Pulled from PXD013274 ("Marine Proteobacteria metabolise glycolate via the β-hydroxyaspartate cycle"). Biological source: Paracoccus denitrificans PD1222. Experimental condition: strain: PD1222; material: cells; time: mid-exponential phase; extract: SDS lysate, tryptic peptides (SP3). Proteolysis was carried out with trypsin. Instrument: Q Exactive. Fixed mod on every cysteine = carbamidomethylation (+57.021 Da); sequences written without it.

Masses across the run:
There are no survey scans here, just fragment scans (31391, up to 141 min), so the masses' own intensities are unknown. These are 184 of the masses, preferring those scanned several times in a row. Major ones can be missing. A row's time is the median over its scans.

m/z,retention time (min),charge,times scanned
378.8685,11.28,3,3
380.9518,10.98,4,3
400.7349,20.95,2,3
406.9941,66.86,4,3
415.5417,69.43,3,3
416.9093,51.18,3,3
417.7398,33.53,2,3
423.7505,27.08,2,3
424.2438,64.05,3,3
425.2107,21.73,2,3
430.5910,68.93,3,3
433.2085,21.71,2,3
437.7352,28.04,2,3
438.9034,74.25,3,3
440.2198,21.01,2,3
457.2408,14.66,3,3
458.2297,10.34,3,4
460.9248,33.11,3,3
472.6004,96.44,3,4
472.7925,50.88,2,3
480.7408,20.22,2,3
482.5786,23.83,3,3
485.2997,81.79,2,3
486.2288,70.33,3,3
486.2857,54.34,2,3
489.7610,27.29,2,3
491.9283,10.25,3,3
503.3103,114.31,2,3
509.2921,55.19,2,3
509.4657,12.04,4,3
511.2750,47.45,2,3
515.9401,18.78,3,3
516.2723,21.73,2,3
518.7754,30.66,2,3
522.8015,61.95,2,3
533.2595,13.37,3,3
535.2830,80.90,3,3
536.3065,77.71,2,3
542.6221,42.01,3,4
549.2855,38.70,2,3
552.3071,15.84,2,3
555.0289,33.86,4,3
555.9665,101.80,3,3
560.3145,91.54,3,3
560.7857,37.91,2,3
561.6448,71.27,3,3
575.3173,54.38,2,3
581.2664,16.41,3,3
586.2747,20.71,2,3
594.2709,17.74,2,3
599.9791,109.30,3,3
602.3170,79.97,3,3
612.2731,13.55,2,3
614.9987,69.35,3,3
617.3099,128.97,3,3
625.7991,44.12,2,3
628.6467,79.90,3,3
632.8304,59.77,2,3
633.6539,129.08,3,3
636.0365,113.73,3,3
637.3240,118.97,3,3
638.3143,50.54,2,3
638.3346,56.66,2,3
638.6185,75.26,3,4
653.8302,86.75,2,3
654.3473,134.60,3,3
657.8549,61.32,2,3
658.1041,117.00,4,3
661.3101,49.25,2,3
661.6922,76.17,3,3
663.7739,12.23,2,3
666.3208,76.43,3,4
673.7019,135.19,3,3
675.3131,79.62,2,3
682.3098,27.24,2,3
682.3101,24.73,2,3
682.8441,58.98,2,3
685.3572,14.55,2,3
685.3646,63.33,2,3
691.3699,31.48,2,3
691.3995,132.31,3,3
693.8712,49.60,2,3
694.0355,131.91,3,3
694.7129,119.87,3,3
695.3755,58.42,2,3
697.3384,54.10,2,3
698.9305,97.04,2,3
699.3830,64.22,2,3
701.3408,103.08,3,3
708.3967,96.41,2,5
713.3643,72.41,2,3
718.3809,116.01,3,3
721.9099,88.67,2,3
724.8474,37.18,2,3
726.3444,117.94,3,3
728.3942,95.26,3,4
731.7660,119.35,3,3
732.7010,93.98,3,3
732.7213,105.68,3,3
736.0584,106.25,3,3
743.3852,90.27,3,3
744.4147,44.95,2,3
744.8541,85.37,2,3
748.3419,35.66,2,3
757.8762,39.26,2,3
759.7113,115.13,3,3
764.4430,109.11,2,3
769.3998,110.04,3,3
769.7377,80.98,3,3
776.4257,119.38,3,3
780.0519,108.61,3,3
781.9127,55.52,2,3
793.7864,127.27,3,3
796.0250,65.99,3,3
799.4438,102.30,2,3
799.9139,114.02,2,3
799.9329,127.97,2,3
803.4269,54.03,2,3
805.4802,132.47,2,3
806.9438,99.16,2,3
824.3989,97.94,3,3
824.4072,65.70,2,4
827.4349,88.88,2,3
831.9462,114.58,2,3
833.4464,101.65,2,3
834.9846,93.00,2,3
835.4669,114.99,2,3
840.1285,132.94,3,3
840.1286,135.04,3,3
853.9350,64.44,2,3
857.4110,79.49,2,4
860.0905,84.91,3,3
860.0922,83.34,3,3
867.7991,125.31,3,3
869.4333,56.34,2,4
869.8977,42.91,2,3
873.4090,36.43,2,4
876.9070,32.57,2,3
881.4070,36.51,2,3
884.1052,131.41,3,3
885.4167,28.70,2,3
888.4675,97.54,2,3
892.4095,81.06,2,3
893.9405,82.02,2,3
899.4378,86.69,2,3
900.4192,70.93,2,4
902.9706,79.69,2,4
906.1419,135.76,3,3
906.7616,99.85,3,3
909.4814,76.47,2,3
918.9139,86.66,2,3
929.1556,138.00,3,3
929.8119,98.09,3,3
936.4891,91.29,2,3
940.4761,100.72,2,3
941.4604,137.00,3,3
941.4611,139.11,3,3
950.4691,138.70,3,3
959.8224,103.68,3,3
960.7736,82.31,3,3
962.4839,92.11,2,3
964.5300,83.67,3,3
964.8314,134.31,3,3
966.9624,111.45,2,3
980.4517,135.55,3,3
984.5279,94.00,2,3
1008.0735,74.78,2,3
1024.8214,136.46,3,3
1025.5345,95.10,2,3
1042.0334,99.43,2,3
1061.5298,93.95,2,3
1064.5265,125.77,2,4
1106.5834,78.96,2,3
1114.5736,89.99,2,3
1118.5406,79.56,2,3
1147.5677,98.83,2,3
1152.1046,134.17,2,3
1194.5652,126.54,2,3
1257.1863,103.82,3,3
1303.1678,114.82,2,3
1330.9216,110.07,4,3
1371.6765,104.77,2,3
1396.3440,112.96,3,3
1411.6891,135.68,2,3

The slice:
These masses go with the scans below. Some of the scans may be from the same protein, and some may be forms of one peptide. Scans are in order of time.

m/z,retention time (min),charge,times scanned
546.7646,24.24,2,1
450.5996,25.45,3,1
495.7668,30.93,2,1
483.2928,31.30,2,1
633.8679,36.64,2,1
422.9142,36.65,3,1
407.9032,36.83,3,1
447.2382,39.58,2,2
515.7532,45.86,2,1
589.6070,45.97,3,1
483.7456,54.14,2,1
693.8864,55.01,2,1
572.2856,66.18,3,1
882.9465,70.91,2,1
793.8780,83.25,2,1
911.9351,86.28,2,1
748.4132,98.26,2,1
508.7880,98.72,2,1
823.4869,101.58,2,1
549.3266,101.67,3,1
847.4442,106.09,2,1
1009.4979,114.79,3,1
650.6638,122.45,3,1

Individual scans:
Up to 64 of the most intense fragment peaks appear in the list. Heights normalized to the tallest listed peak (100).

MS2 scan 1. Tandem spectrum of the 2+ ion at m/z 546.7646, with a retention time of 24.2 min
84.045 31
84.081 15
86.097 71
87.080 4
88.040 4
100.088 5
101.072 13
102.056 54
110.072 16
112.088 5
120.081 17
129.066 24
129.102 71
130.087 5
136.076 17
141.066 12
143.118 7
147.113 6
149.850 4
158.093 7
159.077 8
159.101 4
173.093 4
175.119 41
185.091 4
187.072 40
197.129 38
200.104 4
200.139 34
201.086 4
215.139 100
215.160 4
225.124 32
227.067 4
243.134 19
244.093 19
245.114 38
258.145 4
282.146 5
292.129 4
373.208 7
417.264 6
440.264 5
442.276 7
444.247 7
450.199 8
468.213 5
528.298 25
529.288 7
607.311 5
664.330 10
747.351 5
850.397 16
Assignments: {"y2": 245.114, "y3": 373.208, "y4": 444.247, "y5": 607.311, "y6": 664.330, "y8": 850.397, "b2": 243.134, "b2-H2O": 225.124, "b3-H2O": 282.146, "b5-H2O": 468.213, "a1": 102.056, "a2": 215.139, "internal GE-CO": 159.077, "internal GE": 187.072, "internal AK": 200.139, "internal GEG": 244.093, "internal GYA": 292.129, "Imm-E-H2O": 84.045, "Imm-K-NH3": 84.081, "Imm-L/I": 86.097, "Imm-Y": 136.076}
Putative peptide: ELGEGYAKPE [high]

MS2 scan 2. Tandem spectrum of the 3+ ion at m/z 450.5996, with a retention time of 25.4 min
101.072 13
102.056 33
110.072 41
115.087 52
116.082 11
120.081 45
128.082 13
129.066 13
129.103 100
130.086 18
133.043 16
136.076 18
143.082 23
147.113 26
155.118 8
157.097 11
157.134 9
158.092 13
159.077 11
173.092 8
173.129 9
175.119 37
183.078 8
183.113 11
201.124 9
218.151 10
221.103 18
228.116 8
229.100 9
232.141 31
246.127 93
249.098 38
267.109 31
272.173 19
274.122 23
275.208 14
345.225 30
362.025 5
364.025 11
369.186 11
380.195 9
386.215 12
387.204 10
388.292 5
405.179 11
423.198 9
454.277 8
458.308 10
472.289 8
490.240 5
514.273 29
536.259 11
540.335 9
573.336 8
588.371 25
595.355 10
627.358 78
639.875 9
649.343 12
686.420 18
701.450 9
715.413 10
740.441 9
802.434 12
Assignments: {"y1": 147.113, "y2": 275.208, "y3": 388.292, "y5": 588.371, "y6": 701.450, "y10(2+)": 540.335, "y12(2+)": 639.875, "b2": 143.082, "b6": 536.259, "b7": 649.343, "y1-H2O": 129.103, "y1-NH3": 130.086, "y11-H2O(2+)": 595.355, "a2": 115.087, "Imm-Q": 101.072, "Imm-E": 102.056, "Imm-H": 110.072}
Putative peptide: AAQGHALIAEIKK [high]

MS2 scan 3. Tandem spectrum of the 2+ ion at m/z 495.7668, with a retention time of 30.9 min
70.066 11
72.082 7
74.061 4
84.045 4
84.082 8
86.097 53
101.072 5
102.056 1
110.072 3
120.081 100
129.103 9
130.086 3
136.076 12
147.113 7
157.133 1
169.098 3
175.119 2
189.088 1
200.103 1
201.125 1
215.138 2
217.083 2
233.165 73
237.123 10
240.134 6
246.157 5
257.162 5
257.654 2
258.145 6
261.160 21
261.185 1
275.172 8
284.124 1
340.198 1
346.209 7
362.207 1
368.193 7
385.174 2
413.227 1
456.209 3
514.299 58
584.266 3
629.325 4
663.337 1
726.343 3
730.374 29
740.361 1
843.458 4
Assignments: {"y1": 147.113, "y2": 275.172, "y3": 346.209, "y5": 514.299, "y5(2+)": 257.654, "y6": 629.325, "y7": 730.374, "y8": 843.458, "b2": 261.160, "b3": 362.207, "y1-H2O": 129.103, "y1-NH3": 130.086, "y2-H2O": 257.162, "y2-NH3": 258.145, "y8-H2O(2+)": 413.227, "a2": 233.165, "internal PA": 169.098, "internal TD-CO": 189.088, "internal AQ": 200.103, "internal LT": 215.138, "internal TD": 217.083, "internal PAA": 240.134, "internal DPA": 284.124, "internal PAAQ": 368.193, "internal TDPA": 385.174, "Imm-P": 70.066, "Imm-T": 74.061, "Imm-Q-NH3": 84.045, "Imm-K-NH3": 84.082, "Imm-L/I": 86.097, "Imm-Q": 101.072, "Imm-F": 120.081}
Putative peptide: FLTDPAAQK [high]

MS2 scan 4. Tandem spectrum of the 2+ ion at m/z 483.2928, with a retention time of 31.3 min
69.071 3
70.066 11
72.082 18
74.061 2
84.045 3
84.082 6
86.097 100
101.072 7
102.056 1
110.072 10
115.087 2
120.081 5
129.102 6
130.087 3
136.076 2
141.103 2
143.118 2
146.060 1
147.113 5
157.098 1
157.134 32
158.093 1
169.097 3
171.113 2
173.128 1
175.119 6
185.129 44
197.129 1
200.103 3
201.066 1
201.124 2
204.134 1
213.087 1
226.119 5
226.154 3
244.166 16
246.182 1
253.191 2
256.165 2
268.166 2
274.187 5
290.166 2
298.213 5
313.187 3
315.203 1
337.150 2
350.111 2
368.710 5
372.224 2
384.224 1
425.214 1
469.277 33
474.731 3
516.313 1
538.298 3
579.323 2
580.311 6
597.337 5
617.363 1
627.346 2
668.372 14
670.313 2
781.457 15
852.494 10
Assignments: {"y1": 147.113, "y2": 244.166, "y3": 315.203, "y4": 372.224, "y5": 469.277, "y6": 597.337, "y7": 668.372, "y8": 781.457, "y9": 852.494, "b2": 185.129, "b3": 298.213, "y1-H2O": 129.102, "y1-NH3": 130.087, "y2-H2O": 226.154, "y6-NH3": 580.311, "a2": 157.134, "internal AP-CO": 141.103, "internal AP": 169.097, "internal AQ": 200.103, "internal QP": 226.119, "internal ALA": 256.165, "internal LAQ": 313.187, "internal ALAQ": 384.224, "Imm-P": 70.066, "Imm-Q-NH3": 84.045, "Imm-K-NH3": 84.082, "Imm-L/I": 86.097, "Imm-Q": 101.072}
Putative peptide: IALAQPGAPK [high]

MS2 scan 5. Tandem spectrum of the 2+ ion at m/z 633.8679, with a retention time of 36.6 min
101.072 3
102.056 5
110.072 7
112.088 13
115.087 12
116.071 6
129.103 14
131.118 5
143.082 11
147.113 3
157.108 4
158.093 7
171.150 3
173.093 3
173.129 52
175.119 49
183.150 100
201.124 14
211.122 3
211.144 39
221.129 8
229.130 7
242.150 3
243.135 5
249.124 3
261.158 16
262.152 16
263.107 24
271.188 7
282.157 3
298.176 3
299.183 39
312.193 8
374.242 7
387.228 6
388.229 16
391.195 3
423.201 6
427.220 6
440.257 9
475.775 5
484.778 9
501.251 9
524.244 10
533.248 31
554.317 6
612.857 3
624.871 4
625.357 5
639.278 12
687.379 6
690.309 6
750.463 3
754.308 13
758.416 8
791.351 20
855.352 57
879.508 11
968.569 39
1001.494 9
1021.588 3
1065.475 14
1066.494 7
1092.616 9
Assignments: {"y1": 175.119, "y4": 388.229, "y7": 687.379, "y8": 758.416, "y10(2+)": 484.778, "b2": 143.082, "b3": 299.183, "b8": 750.463, "b9": 879.508, "b9(2+)": 440.257, "b10(2+)": 475.775, "b11": 1021.588, "b12": 1092.616, "y1-H2O": 157.108, "y1-NH3": 158.093, "y2-NH3": 229.130, "y11-NH3(2+)": 554.317, "b3-NH3": 282.157, "a2": 115.087, "a3": 271.188, "precursor-NH3(2+)": 625.357, "internal LAG": 242.150, "Imm-E": 102.056, "Imm-R-NH3": 112.088}
Putative peptide: AARPLAGIEAAAR [high]
Likely co-fragmented peptide: SLPITDTDM(+15.99)TR [z=2] - b2 201.124, b3 298.176, y3 423.201, y5 639.278, y6 754.308, y7 855.352

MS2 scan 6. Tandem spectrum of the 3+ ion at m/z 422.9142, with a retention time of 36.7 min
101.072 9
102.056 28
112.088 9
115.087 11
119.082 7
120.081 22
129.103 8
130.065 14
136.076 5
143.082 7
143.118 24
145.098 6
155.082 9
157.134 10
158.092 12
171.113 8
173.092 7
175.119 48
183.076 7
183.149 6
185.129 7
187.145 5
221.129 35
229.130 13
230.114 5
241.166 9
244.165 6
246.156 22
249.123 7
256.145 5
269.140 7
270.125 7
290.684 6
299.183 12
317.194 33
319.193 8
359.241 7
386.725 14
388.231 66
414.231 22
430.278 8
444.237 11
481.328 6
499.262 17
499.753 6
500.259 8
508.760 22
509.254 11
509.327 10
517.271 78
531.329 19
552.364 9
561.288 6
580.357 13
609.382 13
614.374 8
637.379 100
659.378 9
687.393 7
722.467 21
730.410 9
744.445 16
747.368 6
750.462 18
The same neutral mass as scan 5, at another charge and at about the same time. The peaks in common include that scan's b2, b3, b8, y1 and y4.
Assignments: {"y1": 175.119, "y2": 246.156, "y3": 317.194, "y4": 388.231, "y5": 517.271, "b2": 143.082, "b3": 299.183, "b6": 580.357, "b6(2+)": 290.684, "b7": 637.379, "b7(2+)": 319.193, "b8": 750.462, "y1-NH3": 158.092, "y2-NH3": 229.130, "y5-H2O": 499.262, "a2": 115.087, "a6": 552.364, "a7": 609.382, "a8": 722.467, "internal GI-CO": 143.118, "internal LA-CO": 157.134, "internal GI": 171.113, "internal LA": 185.129, "Imm-E": 102.056, "Imm-R-NH3": 112.088}
Putative peptide: AARPLAGIEAAAR [high]

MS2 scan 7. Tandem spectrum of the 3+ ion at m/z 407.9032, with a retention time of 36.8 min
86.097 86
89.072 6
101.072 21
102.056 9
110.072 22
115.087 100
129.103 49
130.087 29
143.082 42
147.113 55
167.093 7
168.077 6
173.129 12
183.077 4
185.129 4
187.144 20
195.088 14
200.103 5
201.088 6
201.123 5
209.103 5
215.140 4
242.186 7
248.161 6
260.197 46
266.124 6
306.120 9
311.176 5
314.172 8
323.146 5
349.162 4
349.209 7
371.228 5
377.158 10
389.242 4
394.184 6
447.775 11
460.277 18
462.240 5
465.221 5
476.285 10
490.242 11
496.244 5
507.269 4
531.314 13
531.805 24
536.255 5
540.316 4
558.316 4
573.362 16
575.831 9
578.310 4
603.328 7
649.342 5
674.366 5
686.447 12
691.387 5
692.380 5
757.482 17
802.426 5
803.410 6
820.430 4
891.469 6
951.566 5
Compared with scan 2, this peptide measures about 128.09 Da lighter. Shared peaks include that scan's b2, b6, b7 and y1. Shifted by that mass, divided by the ion's charge: that scan's y3 to 260.197 (y2 here), y5 to 460.277 (y4 here), y6 to 573.362 (y5 here), y10(2+) to 476.285 (y9(2+) here), y12(2+) to 575.831 (y11(2+) here).
Assignments: {"y1": 147.113, "y2": 260.197, "y3": 389.242, "y4": 460.277, "y5": 573.362, "y6": 686.447, "y7": 757.482, "y8(2+)": 447.775, "y9": 951.566, "y9(2+)": 476.285, "y10(2+)": 540.316, "y11(2+)": 575.831, "b2": 143.082, "b5": 465.221, "b6": 536.255, "b7": 649.342, "y1-H2O": 129.103, "y1-NH3": 130.087, "y2-H2O": 242.186, "y3-H2O": 371.228, "y10-H2O(2+)": 531.314, "y10-NH3(2+)": 531.805, "a2": 115.087, "internal GH-CO": 167.093, "internal AE-H2O": 183.077, "internal AL": 185.129, "internal GH": 195.088, "internal AQ": 200.103, "internal AE": 201.088, "internal HA": 209.103, "internal GHA": 266.124, "internal IAE": 314.172, "internal QGH": 323.146, "internal AQGH": 394.184, "Imm-L/I": 86.097, "Imm-Q": 101.072, "Imm-E": 102.056, "Imm-H": 110.072}
Putative peptide: AAQGHALIAEIK [high]

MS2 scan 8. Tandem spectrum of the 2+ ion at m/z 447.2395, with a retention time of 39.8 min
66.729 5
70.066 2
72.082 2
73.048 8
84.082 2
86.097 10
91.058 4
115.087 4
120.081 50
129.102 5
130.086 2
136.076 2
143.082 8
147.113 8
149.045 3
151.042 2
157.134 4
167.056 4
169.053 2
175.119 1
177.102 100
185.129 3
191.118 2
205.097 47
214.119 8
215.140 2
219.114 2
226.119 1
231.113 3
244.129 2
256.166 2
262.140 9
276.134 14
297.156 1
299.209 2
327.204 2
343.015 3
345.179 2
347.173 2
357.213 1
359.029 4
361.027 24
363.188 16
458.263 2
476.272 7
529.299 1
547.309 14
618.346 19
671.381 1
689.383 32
Assignments: {"y1": 147.113, "y2": 262.140, "y3": 363.188, "y4": 476.272, "y5": 547.309, "y6": 618.346, "y7": 689.383, "b2": 205.097, "b3": 276.134, "b4": 347.173, "y1-H2O": 129.102, "y1-NH3": 130.086, "y2-H2O": 244.129, "y3-H2O": 345.179, "y4-H2O": 458.263, "y5-H2O": 529.299, "a2": 177.102, "internal AA-CO": 115.087, "internal AA": 143.082, "internal AL-CO": 157.134, "internal AL": 185.129, "internal FA-CO": 191.118, "internal AAA": 214.119, "internal LT": 215.140, "internal FA": 219.114, "internal AAL": 256.166, "internal AAAL": 327.204, "internal AALT": 357.213, "Imm-K-NH3": 84.082, "Imm-L/I": 86.097, "Imm-F": 120.081}
Putative peptide: GFAAALTDK [high]

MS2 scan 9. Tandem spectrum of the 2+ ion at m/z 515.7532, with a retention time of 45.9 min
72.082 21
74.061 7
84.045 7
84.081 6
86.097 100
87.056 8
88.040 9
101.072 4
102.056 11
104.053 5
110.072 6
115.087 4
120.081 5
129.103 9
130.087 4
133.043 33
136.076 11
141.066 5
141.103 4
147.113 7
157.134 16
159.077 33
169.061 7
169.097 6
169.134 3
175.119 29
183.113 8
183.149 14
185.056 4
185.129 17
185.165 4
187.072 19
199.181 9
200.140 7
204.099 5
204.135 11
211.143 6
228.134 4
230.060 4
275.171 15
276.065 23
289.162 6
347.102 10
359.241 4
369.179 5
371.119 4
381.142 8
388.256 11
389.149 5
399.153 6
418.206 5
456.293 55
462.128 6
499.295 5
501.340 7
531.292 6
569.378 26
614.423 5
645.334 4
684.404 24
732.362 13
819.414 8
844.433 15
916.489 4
Assignments: {"y1": 175.119, "y3": 359.241, "y4": 456.293, "y5": 569.378, "y6": 684.404, "y7": 844.433, "b2": 187.072, "b3": 347.102, "b4": 462.128, "b2-H2O": 169.061, "a1": 88.040, "a2": 159.077, "internal PA-CO": 141.103, "internal AL-CO": 157.134, "internal PA": 169.097, "internal LP-CO": 183.149, "internal AL": 185.129, "internal LP": 211.143, "internal CD": 276.065, "internal CDL": 389.149, "Imm-L/I": 86.097, "Imm-C(cam)": 133.043}
Putative peptide: DACDLPALR [high]

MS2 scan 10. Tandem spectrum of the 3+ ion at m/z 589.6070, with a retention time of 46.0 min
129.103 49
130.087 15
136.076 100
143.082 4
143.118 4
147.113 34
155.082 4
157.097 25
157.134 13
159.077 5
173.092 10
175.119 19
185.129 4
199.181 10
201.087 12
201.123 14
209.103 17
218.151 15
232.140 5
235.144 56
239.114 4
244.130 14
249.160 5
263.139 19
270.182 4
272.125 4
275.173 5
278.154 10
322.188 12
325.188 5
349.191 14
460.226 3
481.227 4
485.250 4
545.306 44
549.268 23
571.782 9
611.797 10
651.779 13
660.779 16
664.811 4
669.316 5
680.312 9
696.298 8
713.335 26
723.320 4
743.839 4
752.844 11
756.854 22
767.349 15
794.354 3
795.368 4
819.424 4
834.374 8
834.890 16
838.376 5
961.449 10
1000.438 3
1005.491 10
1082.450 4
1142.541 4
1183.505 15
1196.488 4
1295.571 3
Assignments: {"y1": 147.113, "y2": 278.154, "y3": 349.191, "y5": 549.268, "y6": 680.312, "y7": 767.349, "y8": 838.376, "y10": 1082.450, "y11": 1183.505, "y12(2+)": 660.779, "y13(2+)": 696.298, "y14(2+)": 752.844, "y15(2+)": 834.374, "b2": 263.139, "y1-H2O": 129.103, "y1-NH3": 130.087, "y4-H2O": 460.226, "y12-H2O(2+)": 651.779, "y14-H2O(2+)": 743.839, "a2": 235.144, "internal IA-CO": 157.134, "internal AS": 159.077, "internal EA-CO": 173.092, "internal IA": 185.129, "internal EA": 201.087, "internal AH": 209.103, "internal HT": 239.114, "internal AEA": 272.125, "internal IAH": 322.188, "internal YIAH": 485.250, "Imm-Y": 136.076}
Putative peptide: VYIAHTDEASMAEAMK [high]

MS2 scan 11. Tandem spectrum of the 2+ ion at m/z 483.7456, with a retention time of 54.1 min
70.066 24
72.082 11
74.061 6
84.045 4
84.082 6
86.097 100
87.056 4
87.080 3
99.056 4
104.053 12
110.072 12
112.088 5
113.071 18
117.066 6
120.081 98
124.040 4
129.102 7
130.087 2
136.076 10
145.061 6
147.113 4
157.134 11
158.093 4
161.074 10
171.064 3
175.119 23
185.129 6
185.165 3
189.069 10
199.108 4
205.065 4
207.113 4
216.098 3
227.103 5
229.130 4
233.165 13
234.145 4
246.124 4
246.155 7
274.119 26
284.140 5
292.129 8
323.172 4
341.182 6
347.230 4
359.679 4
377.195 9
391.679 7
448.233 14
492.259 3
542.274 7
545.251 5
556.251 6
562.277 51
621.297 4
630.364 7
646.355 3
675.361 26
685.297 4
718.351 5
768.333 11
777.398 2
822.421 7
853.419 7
Assignments: {"y1": 175.119, "y2": 246.155, "y3": 377.195, "y4": 448.233, "y5": 562.277, "y6": 675.361, "y7": 822.421, "b2": 145.061, "b3": 292.129, "y1-NH3": 158.093, "y2-NH3": 229.130, "y5-NH3": 545.251, "b3-H2O": 274.119, "a2": 117.066, "Imm-L/I": 86.097, "Imm-N": 87.056, "Imm-M": 104.053, "Imm-R-NH3": 112.088, "Imm-F": 120.081}
Putative peptide: GSFLNAMAR [high]

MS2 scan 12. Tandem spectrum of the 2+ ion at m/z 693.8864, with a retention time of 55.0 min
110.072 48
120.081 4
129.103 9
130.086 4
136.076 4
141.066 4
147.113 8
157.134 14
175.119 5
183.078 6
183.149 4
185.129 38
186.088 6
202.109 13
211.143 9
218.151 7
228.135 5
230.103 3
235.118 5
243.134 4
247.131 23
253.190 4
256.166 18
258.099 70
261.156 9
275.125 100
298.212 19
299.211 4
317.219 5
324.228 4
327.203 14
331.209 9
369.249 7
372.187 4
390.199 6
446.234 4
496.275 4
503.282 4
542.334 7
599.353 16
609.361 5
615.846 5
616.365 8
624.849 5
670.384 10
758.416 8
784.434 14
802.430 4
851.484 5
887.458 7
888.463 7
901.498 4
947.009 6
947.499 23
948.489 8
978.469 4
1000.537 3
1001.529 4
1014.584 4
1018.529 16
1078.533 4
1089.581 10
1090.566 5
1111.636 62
Assignments: {"y1": 147.113, "y2": 218.151, "y3": 317.219, "y6": 542.334, "y7": 599.353, "y8": 670.384, "y9": 784.434, "y10": 947.499, "y11": 1018.529, "y12": 1089.581, "b2": 185.129, "b3": 298.212, "b4": 369.249, "y1-H2O": 129.103, "y1-NH3": 130.086, "y3-H2O": 299.211, "a2": 157.134, "internal GAV": 228.135, "internal ALA": 256.166, "internal ALAA": 327.203, "Imm-Y": 136.076}
Putative peptide: LALAAYNAGPGAVAK [fairly high]
Likely co-fragmented peptide: ANPDRPAQGAVIEAQLDVGR [z=3] - y1 175.119, b2 186.088, y3 331.209, y4 446.234, y7 758.416, y8 887.458

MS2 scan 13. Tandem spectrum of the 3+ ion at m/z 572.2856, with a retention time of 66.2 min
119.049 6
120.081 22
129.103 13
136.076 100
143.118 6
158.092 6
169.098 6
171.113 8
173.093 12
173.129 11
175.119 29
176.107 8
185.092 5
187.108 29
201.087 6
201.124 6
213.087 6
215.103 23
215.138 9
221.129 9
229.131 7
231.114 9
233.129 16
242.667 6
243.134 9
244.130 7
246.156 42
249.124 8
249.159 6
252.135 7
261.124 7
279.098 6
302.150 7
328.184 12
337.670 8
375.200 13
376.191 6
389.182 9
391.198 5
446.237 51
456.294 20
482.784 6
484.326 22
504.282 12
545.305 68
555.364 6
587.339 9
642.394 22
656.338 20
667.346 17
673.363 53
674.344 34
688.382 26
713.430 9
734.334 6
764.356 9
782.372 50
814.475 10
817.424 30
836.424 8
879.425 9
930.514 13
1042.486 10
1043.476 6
Assignments: {"y1": 175.119, "y2": 246.156, "y3": 375.200, "y4": 446.237, "y5": 545.305, "y6": 673.363, "y7": 836.424, "b2": 244.130, "b3": 391.198, "b4": 504.282, "b5": 667.346, "b6": 782.372, "b7": 879.425, "b8": 1042.486, "y1-NH3": 158.092, "y2-NH3": 229.131, "y6-NH3": 656.338, "y6-H2O(2+)": 328.184, "b6-H2O": 764.356, "internal VA-CO": 143.118, "internal VA": 171.113, "internal AE-CO": 173.093, "internal DP-CO": 185.092, "internal AE": 201.087, "internal DP": 213.087, "internal PY-CO": 233.129, "internal PY": 261.124, "internal YD": 279.098, "internal PYQ": 389.182, "Imm-F": 120.081, "Imm-Y": 136.076}
Putative peptide: KDFLYDPYQVAEAR [high]

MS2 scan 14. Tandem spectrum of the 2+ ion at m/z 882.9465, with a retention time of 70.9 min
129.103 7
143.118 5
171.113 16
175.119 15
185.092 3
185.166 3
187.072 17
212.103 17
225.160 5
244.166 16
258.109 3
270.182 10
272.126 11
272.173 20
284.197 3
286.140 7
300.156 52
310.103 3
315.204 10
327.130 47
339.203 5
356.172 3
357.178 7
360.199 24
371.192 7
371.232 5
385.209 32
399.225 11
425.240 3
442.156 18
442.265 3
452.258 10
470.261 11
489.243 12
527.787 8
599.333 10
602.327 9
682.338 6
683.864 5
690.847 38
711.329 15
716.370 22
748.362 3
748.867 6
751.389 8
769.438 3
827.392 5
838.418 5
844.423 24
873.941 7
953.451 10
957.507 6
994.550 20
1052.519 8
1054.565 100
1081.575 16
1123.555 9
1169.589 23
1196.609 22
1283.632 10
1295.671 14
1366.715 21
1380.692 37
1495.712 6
Assignments: {"y1": 175.119, "y4": 360.199, "y5": 489.243, "y6": 602.327, "y7": 716.370, "y8": 844.423, "y9": 957.507, "y10": 1054.565, "y10(2+)": 527.787, "y11": 1169.589, "y12": 1283.632, "y13": 1380.692, "y13(2+)": 690.847, "y14": 1495.712, "y14(2+)": 748.362, "b2": 171.113, "b3": 270.182, "b4": 385.209, "b7": 711.329, "y8-NH3": 827.392, "y13-NH3(2+)": 682.338, "a2": 143.118, "precursor-H2O(2+)": 873.941, "internal EG": 187.072, "internal PN": 212.103, "internal GVD": 272.126, "internal LEG": 300.156, "internal DPN": 327.130, "internal PIQ": 339.203, "internal NLE": 357.178, "internal DPND": 442.156}
Putative peptide: LGVDPNDPIQNLEGGAR [high]

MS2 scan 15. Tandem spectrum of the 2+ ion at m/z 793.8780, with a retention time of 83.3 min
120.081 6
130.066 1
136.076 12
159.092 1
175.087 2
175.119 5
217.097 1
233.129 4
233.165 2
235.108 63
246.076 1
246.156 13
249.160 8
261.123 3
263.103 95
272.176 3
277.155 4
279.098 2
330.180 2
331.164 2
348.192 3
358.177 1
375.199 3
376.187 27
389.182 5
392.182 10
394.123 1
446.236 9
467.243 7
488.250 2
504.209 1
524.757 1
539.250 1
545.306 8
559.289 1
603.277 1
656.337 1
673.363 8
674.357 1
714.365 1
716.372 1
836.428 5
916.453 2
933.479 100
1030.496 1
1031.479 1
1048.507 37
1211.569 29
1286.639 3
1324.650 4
Relative to scan 13, this peptide measures about 128.09 Da lighter. The peaks in common include that scan's y1, y2, y3, y4, y5, y6 and y7. Shifted by that mass: that scan's b3 to 263.103 (b2 here), b4 to 376.187 (b3 here), b5 to 539.250 (b4 here).
Assignments: {"y1": 175.119, "y2": 246.156, "y3": 375.199, "y4": 446.236, "y5": 545.306, "y6": 673.363, "y7": 836.428, "y8": 933.479, "y8(2+)": 467.243, "y9": 1048.507, "y9(2+)": 524.757, "y10": 1211.569, "y11": 1324.650, "b2": 263.103, "b3": 376.187, "b4": 539.250, "y6-NH3": 656.337, "y8-NH3": 916.453, "y9-H2O": 1030.496, "y9-NH3": 1031.479, "b3-H2O": 358.177, "a2": 235.108, "a3": 348.192, "internal PY-CO": 233.129, "internal LY-CO": 249.160, "internal PY": 261.123, "internal LY": 277.155, "internal YD": 279.098, "internal PYQ": 389.182, "internal LYD": 392.182, "internal PYQV": 488.250, "internal DPYQ": 504.209, "internal PYQVA": 559.289, "Imm-F": 120.081, "Imm-Y": 136.076}
Putative peptide: DFLYDPYQVAEAR [high]

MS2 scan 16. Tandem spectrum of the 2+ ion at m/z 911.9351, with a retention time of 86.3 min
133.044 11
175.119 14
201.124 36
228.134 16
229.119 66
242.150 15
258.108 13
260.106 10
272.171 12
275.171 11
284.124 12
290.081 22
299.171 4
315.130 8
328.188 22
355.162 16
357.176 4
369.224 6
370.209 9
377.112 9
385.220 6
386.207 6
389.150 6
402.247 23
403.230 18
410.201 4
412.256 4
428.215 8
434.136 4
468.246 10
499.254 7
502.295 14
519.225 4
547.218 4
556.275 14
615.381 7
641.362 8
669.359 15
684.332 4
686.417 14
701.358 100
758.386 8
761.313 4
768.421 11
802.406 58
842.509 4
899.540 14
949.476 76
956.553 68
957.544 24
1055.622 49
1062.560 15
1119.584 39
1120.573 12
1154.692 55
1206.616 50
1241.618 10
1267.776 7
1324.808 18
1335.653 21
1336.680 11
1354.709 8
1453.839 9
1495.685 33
Assignments: {"y1": 175.119, "y3": 402.247, "y6": 701.358, "y7": 802.406, "y8": 949.476, "y9": 1062.560, "y10": 1119.584, "y11": 1206.616, "y12": 1335.653, "y13": 1495.685, "b2": 229.119, "b3": 328.188, "b7": 761.313, "y3-NH3": 385.220, "y6-NH3": 684.332, "a2": 201.124, "internal LN": 228.134, "internal VC": 260.106, "internal CE": 290.081, "internal CES": 377.112, "internal VCE": 389.150, "internal CESG": 434.136, "Imm-C(cam)": 133.044}
Putative peptide: DLVCESGLFTPSDLNR [high]

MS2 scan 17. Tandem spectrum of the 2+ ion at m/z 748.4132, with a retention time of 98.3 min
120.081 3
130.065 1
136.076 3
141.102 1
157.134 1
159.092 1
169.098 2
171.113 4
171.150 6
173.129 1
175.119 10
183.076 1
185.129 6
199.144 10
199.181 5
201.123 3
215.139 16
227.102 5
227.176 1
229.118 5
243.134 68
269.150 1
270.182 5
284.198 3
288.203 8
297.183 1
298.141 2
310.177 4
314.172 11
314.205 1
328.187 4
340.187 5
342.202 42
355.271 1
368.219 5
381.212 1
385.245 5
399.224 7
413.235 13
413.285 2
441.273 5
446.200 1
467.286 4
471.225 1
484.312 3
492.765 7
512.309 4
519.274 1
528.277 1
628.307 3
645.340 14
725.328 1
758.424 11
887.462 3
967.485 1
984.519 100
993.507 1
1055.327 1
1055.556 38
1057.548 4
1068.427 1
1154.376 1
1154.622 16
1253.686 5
Assignments: {"y1": 175.119, "y2": 288.203, "y5": 645.340, "y6": 758.424, "y7": 887.462, "y8": 984.519, "y8(2+)": 492.765, "y9": 1055.556, "y9(2+)": 528.277, "y10": 1154.622, "y11": 1253.686, "b2": 243.134, "b3": 342.202, "b4": 441.273, "b5": 512.309, "y5-NH3": 628.307, "y8-NH3": 967.485, "y9-H2O(2+)": 519.274, "a2": 215.139, "a3": 314.205, "a5": 484.312, "internal AP-CO": 141.102, "internal AP": 169.098, "internal VA": 171.113, "internal VV-CO": 171.150, "internal VV": 199.144, "internal EV-CO": 201.123, "internal PE": 227.102, "internal EV": 229.118, "internal VVA": 270.182, "internal APE": 298.141, "internal EVV-H2O": 310.177, "internal EVV": 328.187, "internal PEL": 340.187, "internal EVVA": 399.224, "internal ELPM": 471.225}
Putative peptide: LEVVAPELPMEIR [high]

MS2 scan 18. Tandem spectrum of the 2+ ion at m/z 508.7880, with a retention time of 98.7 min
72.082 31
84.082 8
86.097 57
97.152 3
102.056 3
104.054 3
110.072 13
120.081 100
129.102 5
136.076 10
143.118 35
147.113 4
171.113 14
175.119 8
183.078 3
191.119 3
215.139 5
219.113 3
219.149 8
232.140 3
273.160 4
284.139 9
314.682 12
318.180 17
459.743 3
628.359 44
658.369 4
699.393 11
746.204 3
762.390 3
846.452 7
Assignments: {"y1": 175.119, "y2": 232.140, "y5": 628.359, "y5(2+)": 314.682, "y6": 699.393, "b2": 171.113, "b3": 318.180, "a2": 143.118, "internal FA-CO": 191.119, "internal FA": 219.113, "internal PW": 284.139, "Imm-L/I": 86.097, "Imm-F": 120.081}
Putative peptide: GLFAPWLGR [high]

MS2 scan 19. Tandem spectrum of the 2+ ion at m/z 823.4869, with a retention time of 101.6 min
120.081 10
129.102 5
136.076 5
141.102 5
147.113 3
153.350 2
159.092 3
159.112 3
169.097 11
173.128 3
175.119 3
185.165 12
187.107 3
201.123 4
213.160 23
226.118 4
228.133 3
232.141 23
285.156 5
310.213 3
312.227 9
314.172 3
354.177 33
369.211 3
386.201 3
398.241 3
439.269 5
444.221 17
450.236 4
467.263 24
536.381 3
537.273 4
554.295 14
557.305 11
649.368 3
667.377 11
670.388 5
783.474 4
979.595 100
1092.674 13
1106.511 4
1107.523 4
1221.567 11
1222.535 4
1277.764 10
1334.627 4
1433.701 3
Assignments: {"y1": 175.119, "y2": 232.141, "y4": 444.221, "y5": 557.305, "y6": 670.388, "y7": 783.474, "y9": 979.595, "y10": 1092.674, "y12": 1277.764, "b2": 201.123, "b4": 369.211, "b6": 554.295, "b7": 667.377, "b6-NH3": 537.273, "b7-H2O": 649.368, "a2": 173.128, "internal PA-CO": 141.102, "internal PA": 169.097, "internal VL-CO": 185.165, "internal VL": 213.160, "internal PAG": 226.118, "internal IPV": 310.213, "internal PAGQ": 354.177, "internal PAGQI": 467.263, "internal PVLIL": 536.381}
Putative peptide: ISPAGQIPVLILPDGR [high]

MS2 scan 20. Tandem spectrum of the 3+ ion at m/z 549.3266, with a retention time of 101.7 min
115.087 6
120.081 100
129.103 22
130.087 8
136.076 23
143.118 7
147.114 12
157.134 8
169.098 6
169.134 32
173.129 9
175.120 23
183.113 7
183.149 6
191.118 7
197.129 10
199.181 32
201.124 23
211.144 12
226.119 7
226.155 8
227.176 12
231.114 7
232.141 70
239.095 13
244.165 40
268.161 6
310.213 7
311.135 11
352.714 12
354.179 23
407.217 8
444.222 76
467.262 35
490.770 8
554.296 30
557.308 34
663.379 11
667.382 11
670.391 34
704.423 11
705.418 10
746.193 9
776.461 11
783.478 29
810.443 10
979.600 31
Same neutral mass as scan 19, in a different charge state and at about the same time. Shared peaks include that scan's b7, y1, y2, y4, y5, y6, y7 and y9.
Assignments: {"y1": 175.120, "y2": 232.141, "y4": 444.222, "y5": 557.308, "y6": 670.391, "y7": 783.478, "y9": 979.600, "b2": 201.124, "b6": 554.296, "b7": 667.382, "b2-H2O": 183.113, "a2": 173.129, "internal PA": 169.098, "internal PV-CO": 169.134, "internal IP-CO": 183.149, "internal PV": 197.129, "internal LI-CO": 199.181, "internal IP": 211.144, "internal PAG": 226.119, "internal LI": 227.176, "internal IPV": 310.213, "internal PAGQ": 354.179, "internal PAGQI": 467.262}
Putative peptide: ISPAGQIPVLILPDGR [high]

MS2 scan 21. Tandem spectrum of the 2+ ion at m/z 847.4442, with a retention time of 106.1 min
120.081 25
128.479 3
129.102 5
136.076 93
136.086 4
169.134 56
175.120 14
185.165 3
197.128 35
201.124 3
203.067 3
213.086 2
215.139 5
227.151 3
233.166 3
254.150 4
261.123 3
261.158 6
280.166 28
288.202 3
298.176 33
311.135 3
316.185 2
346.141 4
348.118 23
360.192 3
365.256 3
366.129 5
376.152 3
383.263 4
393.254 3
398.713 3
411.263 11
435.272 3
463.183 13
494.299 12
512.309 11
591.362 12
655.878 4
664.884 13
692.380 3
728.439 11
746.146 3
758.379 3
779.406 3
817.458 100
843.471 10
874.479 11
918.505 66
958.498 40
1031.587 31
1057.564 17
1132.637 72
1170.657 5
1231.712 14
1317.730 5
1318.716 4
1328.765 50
Assignments: {"y1": 175.120, "y3": 435.272, "y5": 591.362, "y7": 817.458, "y8": 918.505, "y9": 1031.587, "y10": 1132.637, "y11": 1231.712, "y12": 1328.765, "y12(2+)": 664.884, "b2": 203.067, "b3": 366.129, "b4": 463.183, "y12-H2O(2+)": 655.878, "b3-H2O": 348.118, "b7-H2O": 758.379, "internal PV-CO": 169.134, "internal PV": 197.128, "internal VT": 201.124, "internal TL": 215.139, "internal LF-CO": 233.166, "internal YP": 261.123, "internal LF": 261.158, "internal PVT-H2O": 280.166, "internal PVT": 298.176, "internal TLT": 316.185, "internal YPV": 360.192, "internal PVTL": 411.263, "internal PVTLT": 512.309, "Imm-F": 120.081, "Imm-Y": 136.076}
Putative peptide: DSYPVTLTPEGVLFR [high]

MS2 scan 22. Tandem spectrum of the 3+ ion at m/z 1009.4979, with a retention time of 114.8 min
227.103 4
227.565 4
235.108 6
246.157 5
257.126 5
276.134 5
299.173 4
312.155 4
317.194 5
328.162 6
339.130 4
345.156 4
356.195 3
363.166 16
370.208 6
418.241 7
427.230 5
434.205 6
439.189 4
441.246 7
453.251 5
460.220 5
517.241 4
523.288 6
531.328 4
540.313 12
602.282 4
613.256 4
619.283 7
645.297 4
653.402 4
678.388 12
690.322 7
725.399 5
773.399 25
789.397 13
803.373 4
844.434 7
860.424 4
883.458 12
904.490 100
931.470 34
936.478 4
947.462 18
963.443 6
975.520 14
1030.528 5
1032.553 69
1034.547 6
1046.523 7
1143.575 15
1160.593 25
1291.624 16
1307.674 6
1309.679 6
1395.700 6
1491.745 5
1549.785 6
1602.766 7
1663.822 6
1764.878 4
Assignments: {"y2": 246.157, "y3": 317.194, "y4": 418.241, "y5": 531.328, "y6": 678.388, "y8": 904.490, "y9": 975.520, "y10": 1032.553, "y11": 1160.593, "y12": 1307.674, "y14": 1491.745, "y16": 1663.822, "y17": 1764.878, "b2": 235.108, "b3": 363.166, "b4": 434.205, "b7": 619.283, "b8": 690.322, "b10": 963.443, "y11-NH3": 1143.575, "b3-H2O": 345.156, "internal PE": 227.103, "internal QAG": 257.126, "internal FQ": 276.134, "internal CLSV": 460.220, "internal PSFQG": 517.241}
Putative peptide: AYQAGGAACLSVLTDGPSFQGAPEFLTAAR [high]
Likely co-fragmented peptide: ALNAAVIAGVMQATNPDVNMVSAPVM(+15.99)AAER [z=3] - b3 299.173, b4 370.208, b5 441.246, b6 540.313, b7 653.402, y7 789.397, y9 947.462, y12 1291.624, y15 1602.766

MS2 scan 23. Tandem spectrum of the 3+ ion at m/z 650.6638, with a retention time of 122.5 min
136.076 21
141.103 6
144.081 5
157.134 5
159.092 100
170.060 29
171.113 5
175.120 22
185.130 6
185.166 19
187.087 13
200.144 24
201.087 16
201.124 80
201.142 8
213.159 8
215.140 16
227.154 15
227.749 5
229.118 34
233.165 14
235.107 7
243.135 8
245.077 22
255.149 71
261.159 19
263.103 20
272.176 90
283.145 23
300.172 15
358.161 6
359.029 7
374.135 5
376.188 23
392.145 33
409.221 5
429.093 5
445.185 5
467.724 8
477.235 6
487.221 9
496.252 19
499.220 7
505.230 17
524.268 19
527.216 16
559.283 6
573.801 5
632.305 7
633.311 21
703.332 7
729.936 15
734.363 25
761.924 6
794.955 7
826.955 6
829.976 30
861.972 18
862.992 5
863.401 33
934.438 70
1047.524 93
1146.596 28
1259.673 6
Assignments: {"y1": 175.120, "y3": 409.221, "y4": 496.252, "y5": 633.311, "y6": 734.363, "y7": 863.401, "y8": 934.438, "y8(2+)": 467.724, "y9": 1047.524, "y9(2+)": 524.268, "y10": 1146.596, "y10(2+)": 573.801, "y11": 1259.673, "b2": 300.172, "a2": 272.176, "internal LA-CO": 157.134, "internal LA": 185.130, "internal LV-CO": 185.166, "internal AE": 201.087, "internal LV": 213.159, "internal LE-CO": 215.140, "internal FL-CO": 233.165, "internal SF": 235.107, "internal LE": 243.135, "internal ED": 245.077, "internal FL": 261.159, "internal DF": 263.103, "internal LED": 358.161, "internal EDF-H2O": 374.135, "internal DFL": 376.188, "internal EDF": 392.145, "internal LEDF": 505.230, "Imm-W": 159.092}
Putative peptide: WLEDFLVLAETHSFSR [high]

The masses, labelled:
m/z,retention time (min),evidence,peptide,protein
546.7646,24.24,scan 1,ELGEGYAKPE,"Transcriptional regulator, LysR family (A1B0K7)"
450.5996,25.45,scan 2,AAQGHALIAEIKK,trpC
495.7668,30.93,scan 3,FLTDPAAQK,"Glutathione S-transferase, N-terminal domain (A1AY32)"
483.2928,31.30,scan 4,IALAQPGAPK,"Transcriptional regulator, LysR family (A1B0K7)"
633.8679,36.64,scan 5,AARPLAGIEAAAR,trpC
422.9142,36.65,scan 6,AARPLAGIEAAAR,trpC
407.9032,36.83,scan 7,AAQGHALIAEIK,trpC
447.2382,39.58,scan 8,GFAAALTDK,trpC
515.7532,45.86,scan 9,DACDLPALR,trpC
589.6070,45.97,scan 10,VYIAHTDEASMAEAMK,"Transcriptional regulator, LysR family (A1B0K7)"
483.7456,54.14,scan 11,GSFLNAMAR,"Transcriptional regulator, LysR family (A1B0K7)"
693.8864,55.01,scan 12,LALAAYNAGPGAVAK,"Lytic transglycosylase, catalytic (A1B8M9)"
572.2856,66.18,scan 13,KDFLYDPYQVAEAR,trpC
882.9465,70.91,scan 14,LGVDPNDPIQNLEGGAR,"Lytic transglycosylase, catalytic (A1B8M9)"
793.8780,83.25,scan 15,DFLYDPYQVAEAR,trpC
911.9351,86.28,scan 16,DLVCESGLFTPSDLNR,trpC
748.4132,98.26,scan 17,LEVVAPELPMEIR,"Transcriptional regulator, LysR family (A1B0K7)"
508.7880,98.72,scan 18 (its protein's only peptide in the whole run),GLFAPWLGR,"Carbohydrate ABC transporter membrane protein 1, CUT1 family (A1B4W4) (rests on one peptide)"
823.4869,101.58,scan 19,ISPAGQIPVLILPDGR,"Glutathione S-transferase, N-terminal domain (A1AY32)"
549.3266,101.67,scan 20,ISPAGQIPVLILPDGR,"Glutathione S-transferase, N-terminal domain (A1AY32)"
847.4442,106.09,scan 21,DSYPVTLTPEGVLFR,"Transcriptional regulator, LysR family (A1B0K7)"
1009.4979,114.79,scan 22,AYQAGGAACLSVLTDGPSFQGAPEFLTAAR,trpC
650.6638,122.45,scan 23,WLEDFLVLAETHSFSR,"Transcriptional regulator, LysR family (A1B0K7)"

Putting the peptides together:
- Scans 1, 4, 10, 11, 17, 21 and 23: 7 peptides of Transcriptional regulator, LysR family (Pden_0940, A1B0K7). These scans cover residues 5-20, 51-65, 196-230, 256-268 and 289-298 of its 298 residues.
- Scans 2, 5, 6, 7, 8, 9, 13, 15, 16 and 22: 9 peptides of Indole-3-glycerol phosphate synthase (trpC, A1B3Y7). These scans cover residues 20-32, 39-60, 80-132 and 215-230 of its 263 residues.
- Scans 3, 19 and 20: 2 peptides of Glutathione S-transferase, N-terminal domain (Pden_0059, A1AY32). These scans cover residues 49-64 and 121-129 of its 209 residues.
- Scans 12 and 14: 2 peptides of Lytic transglycosylase, catalytic (Pden_3807, A1B8M9). These scans cover residues 151-167 and 181-195 of its 215 residues.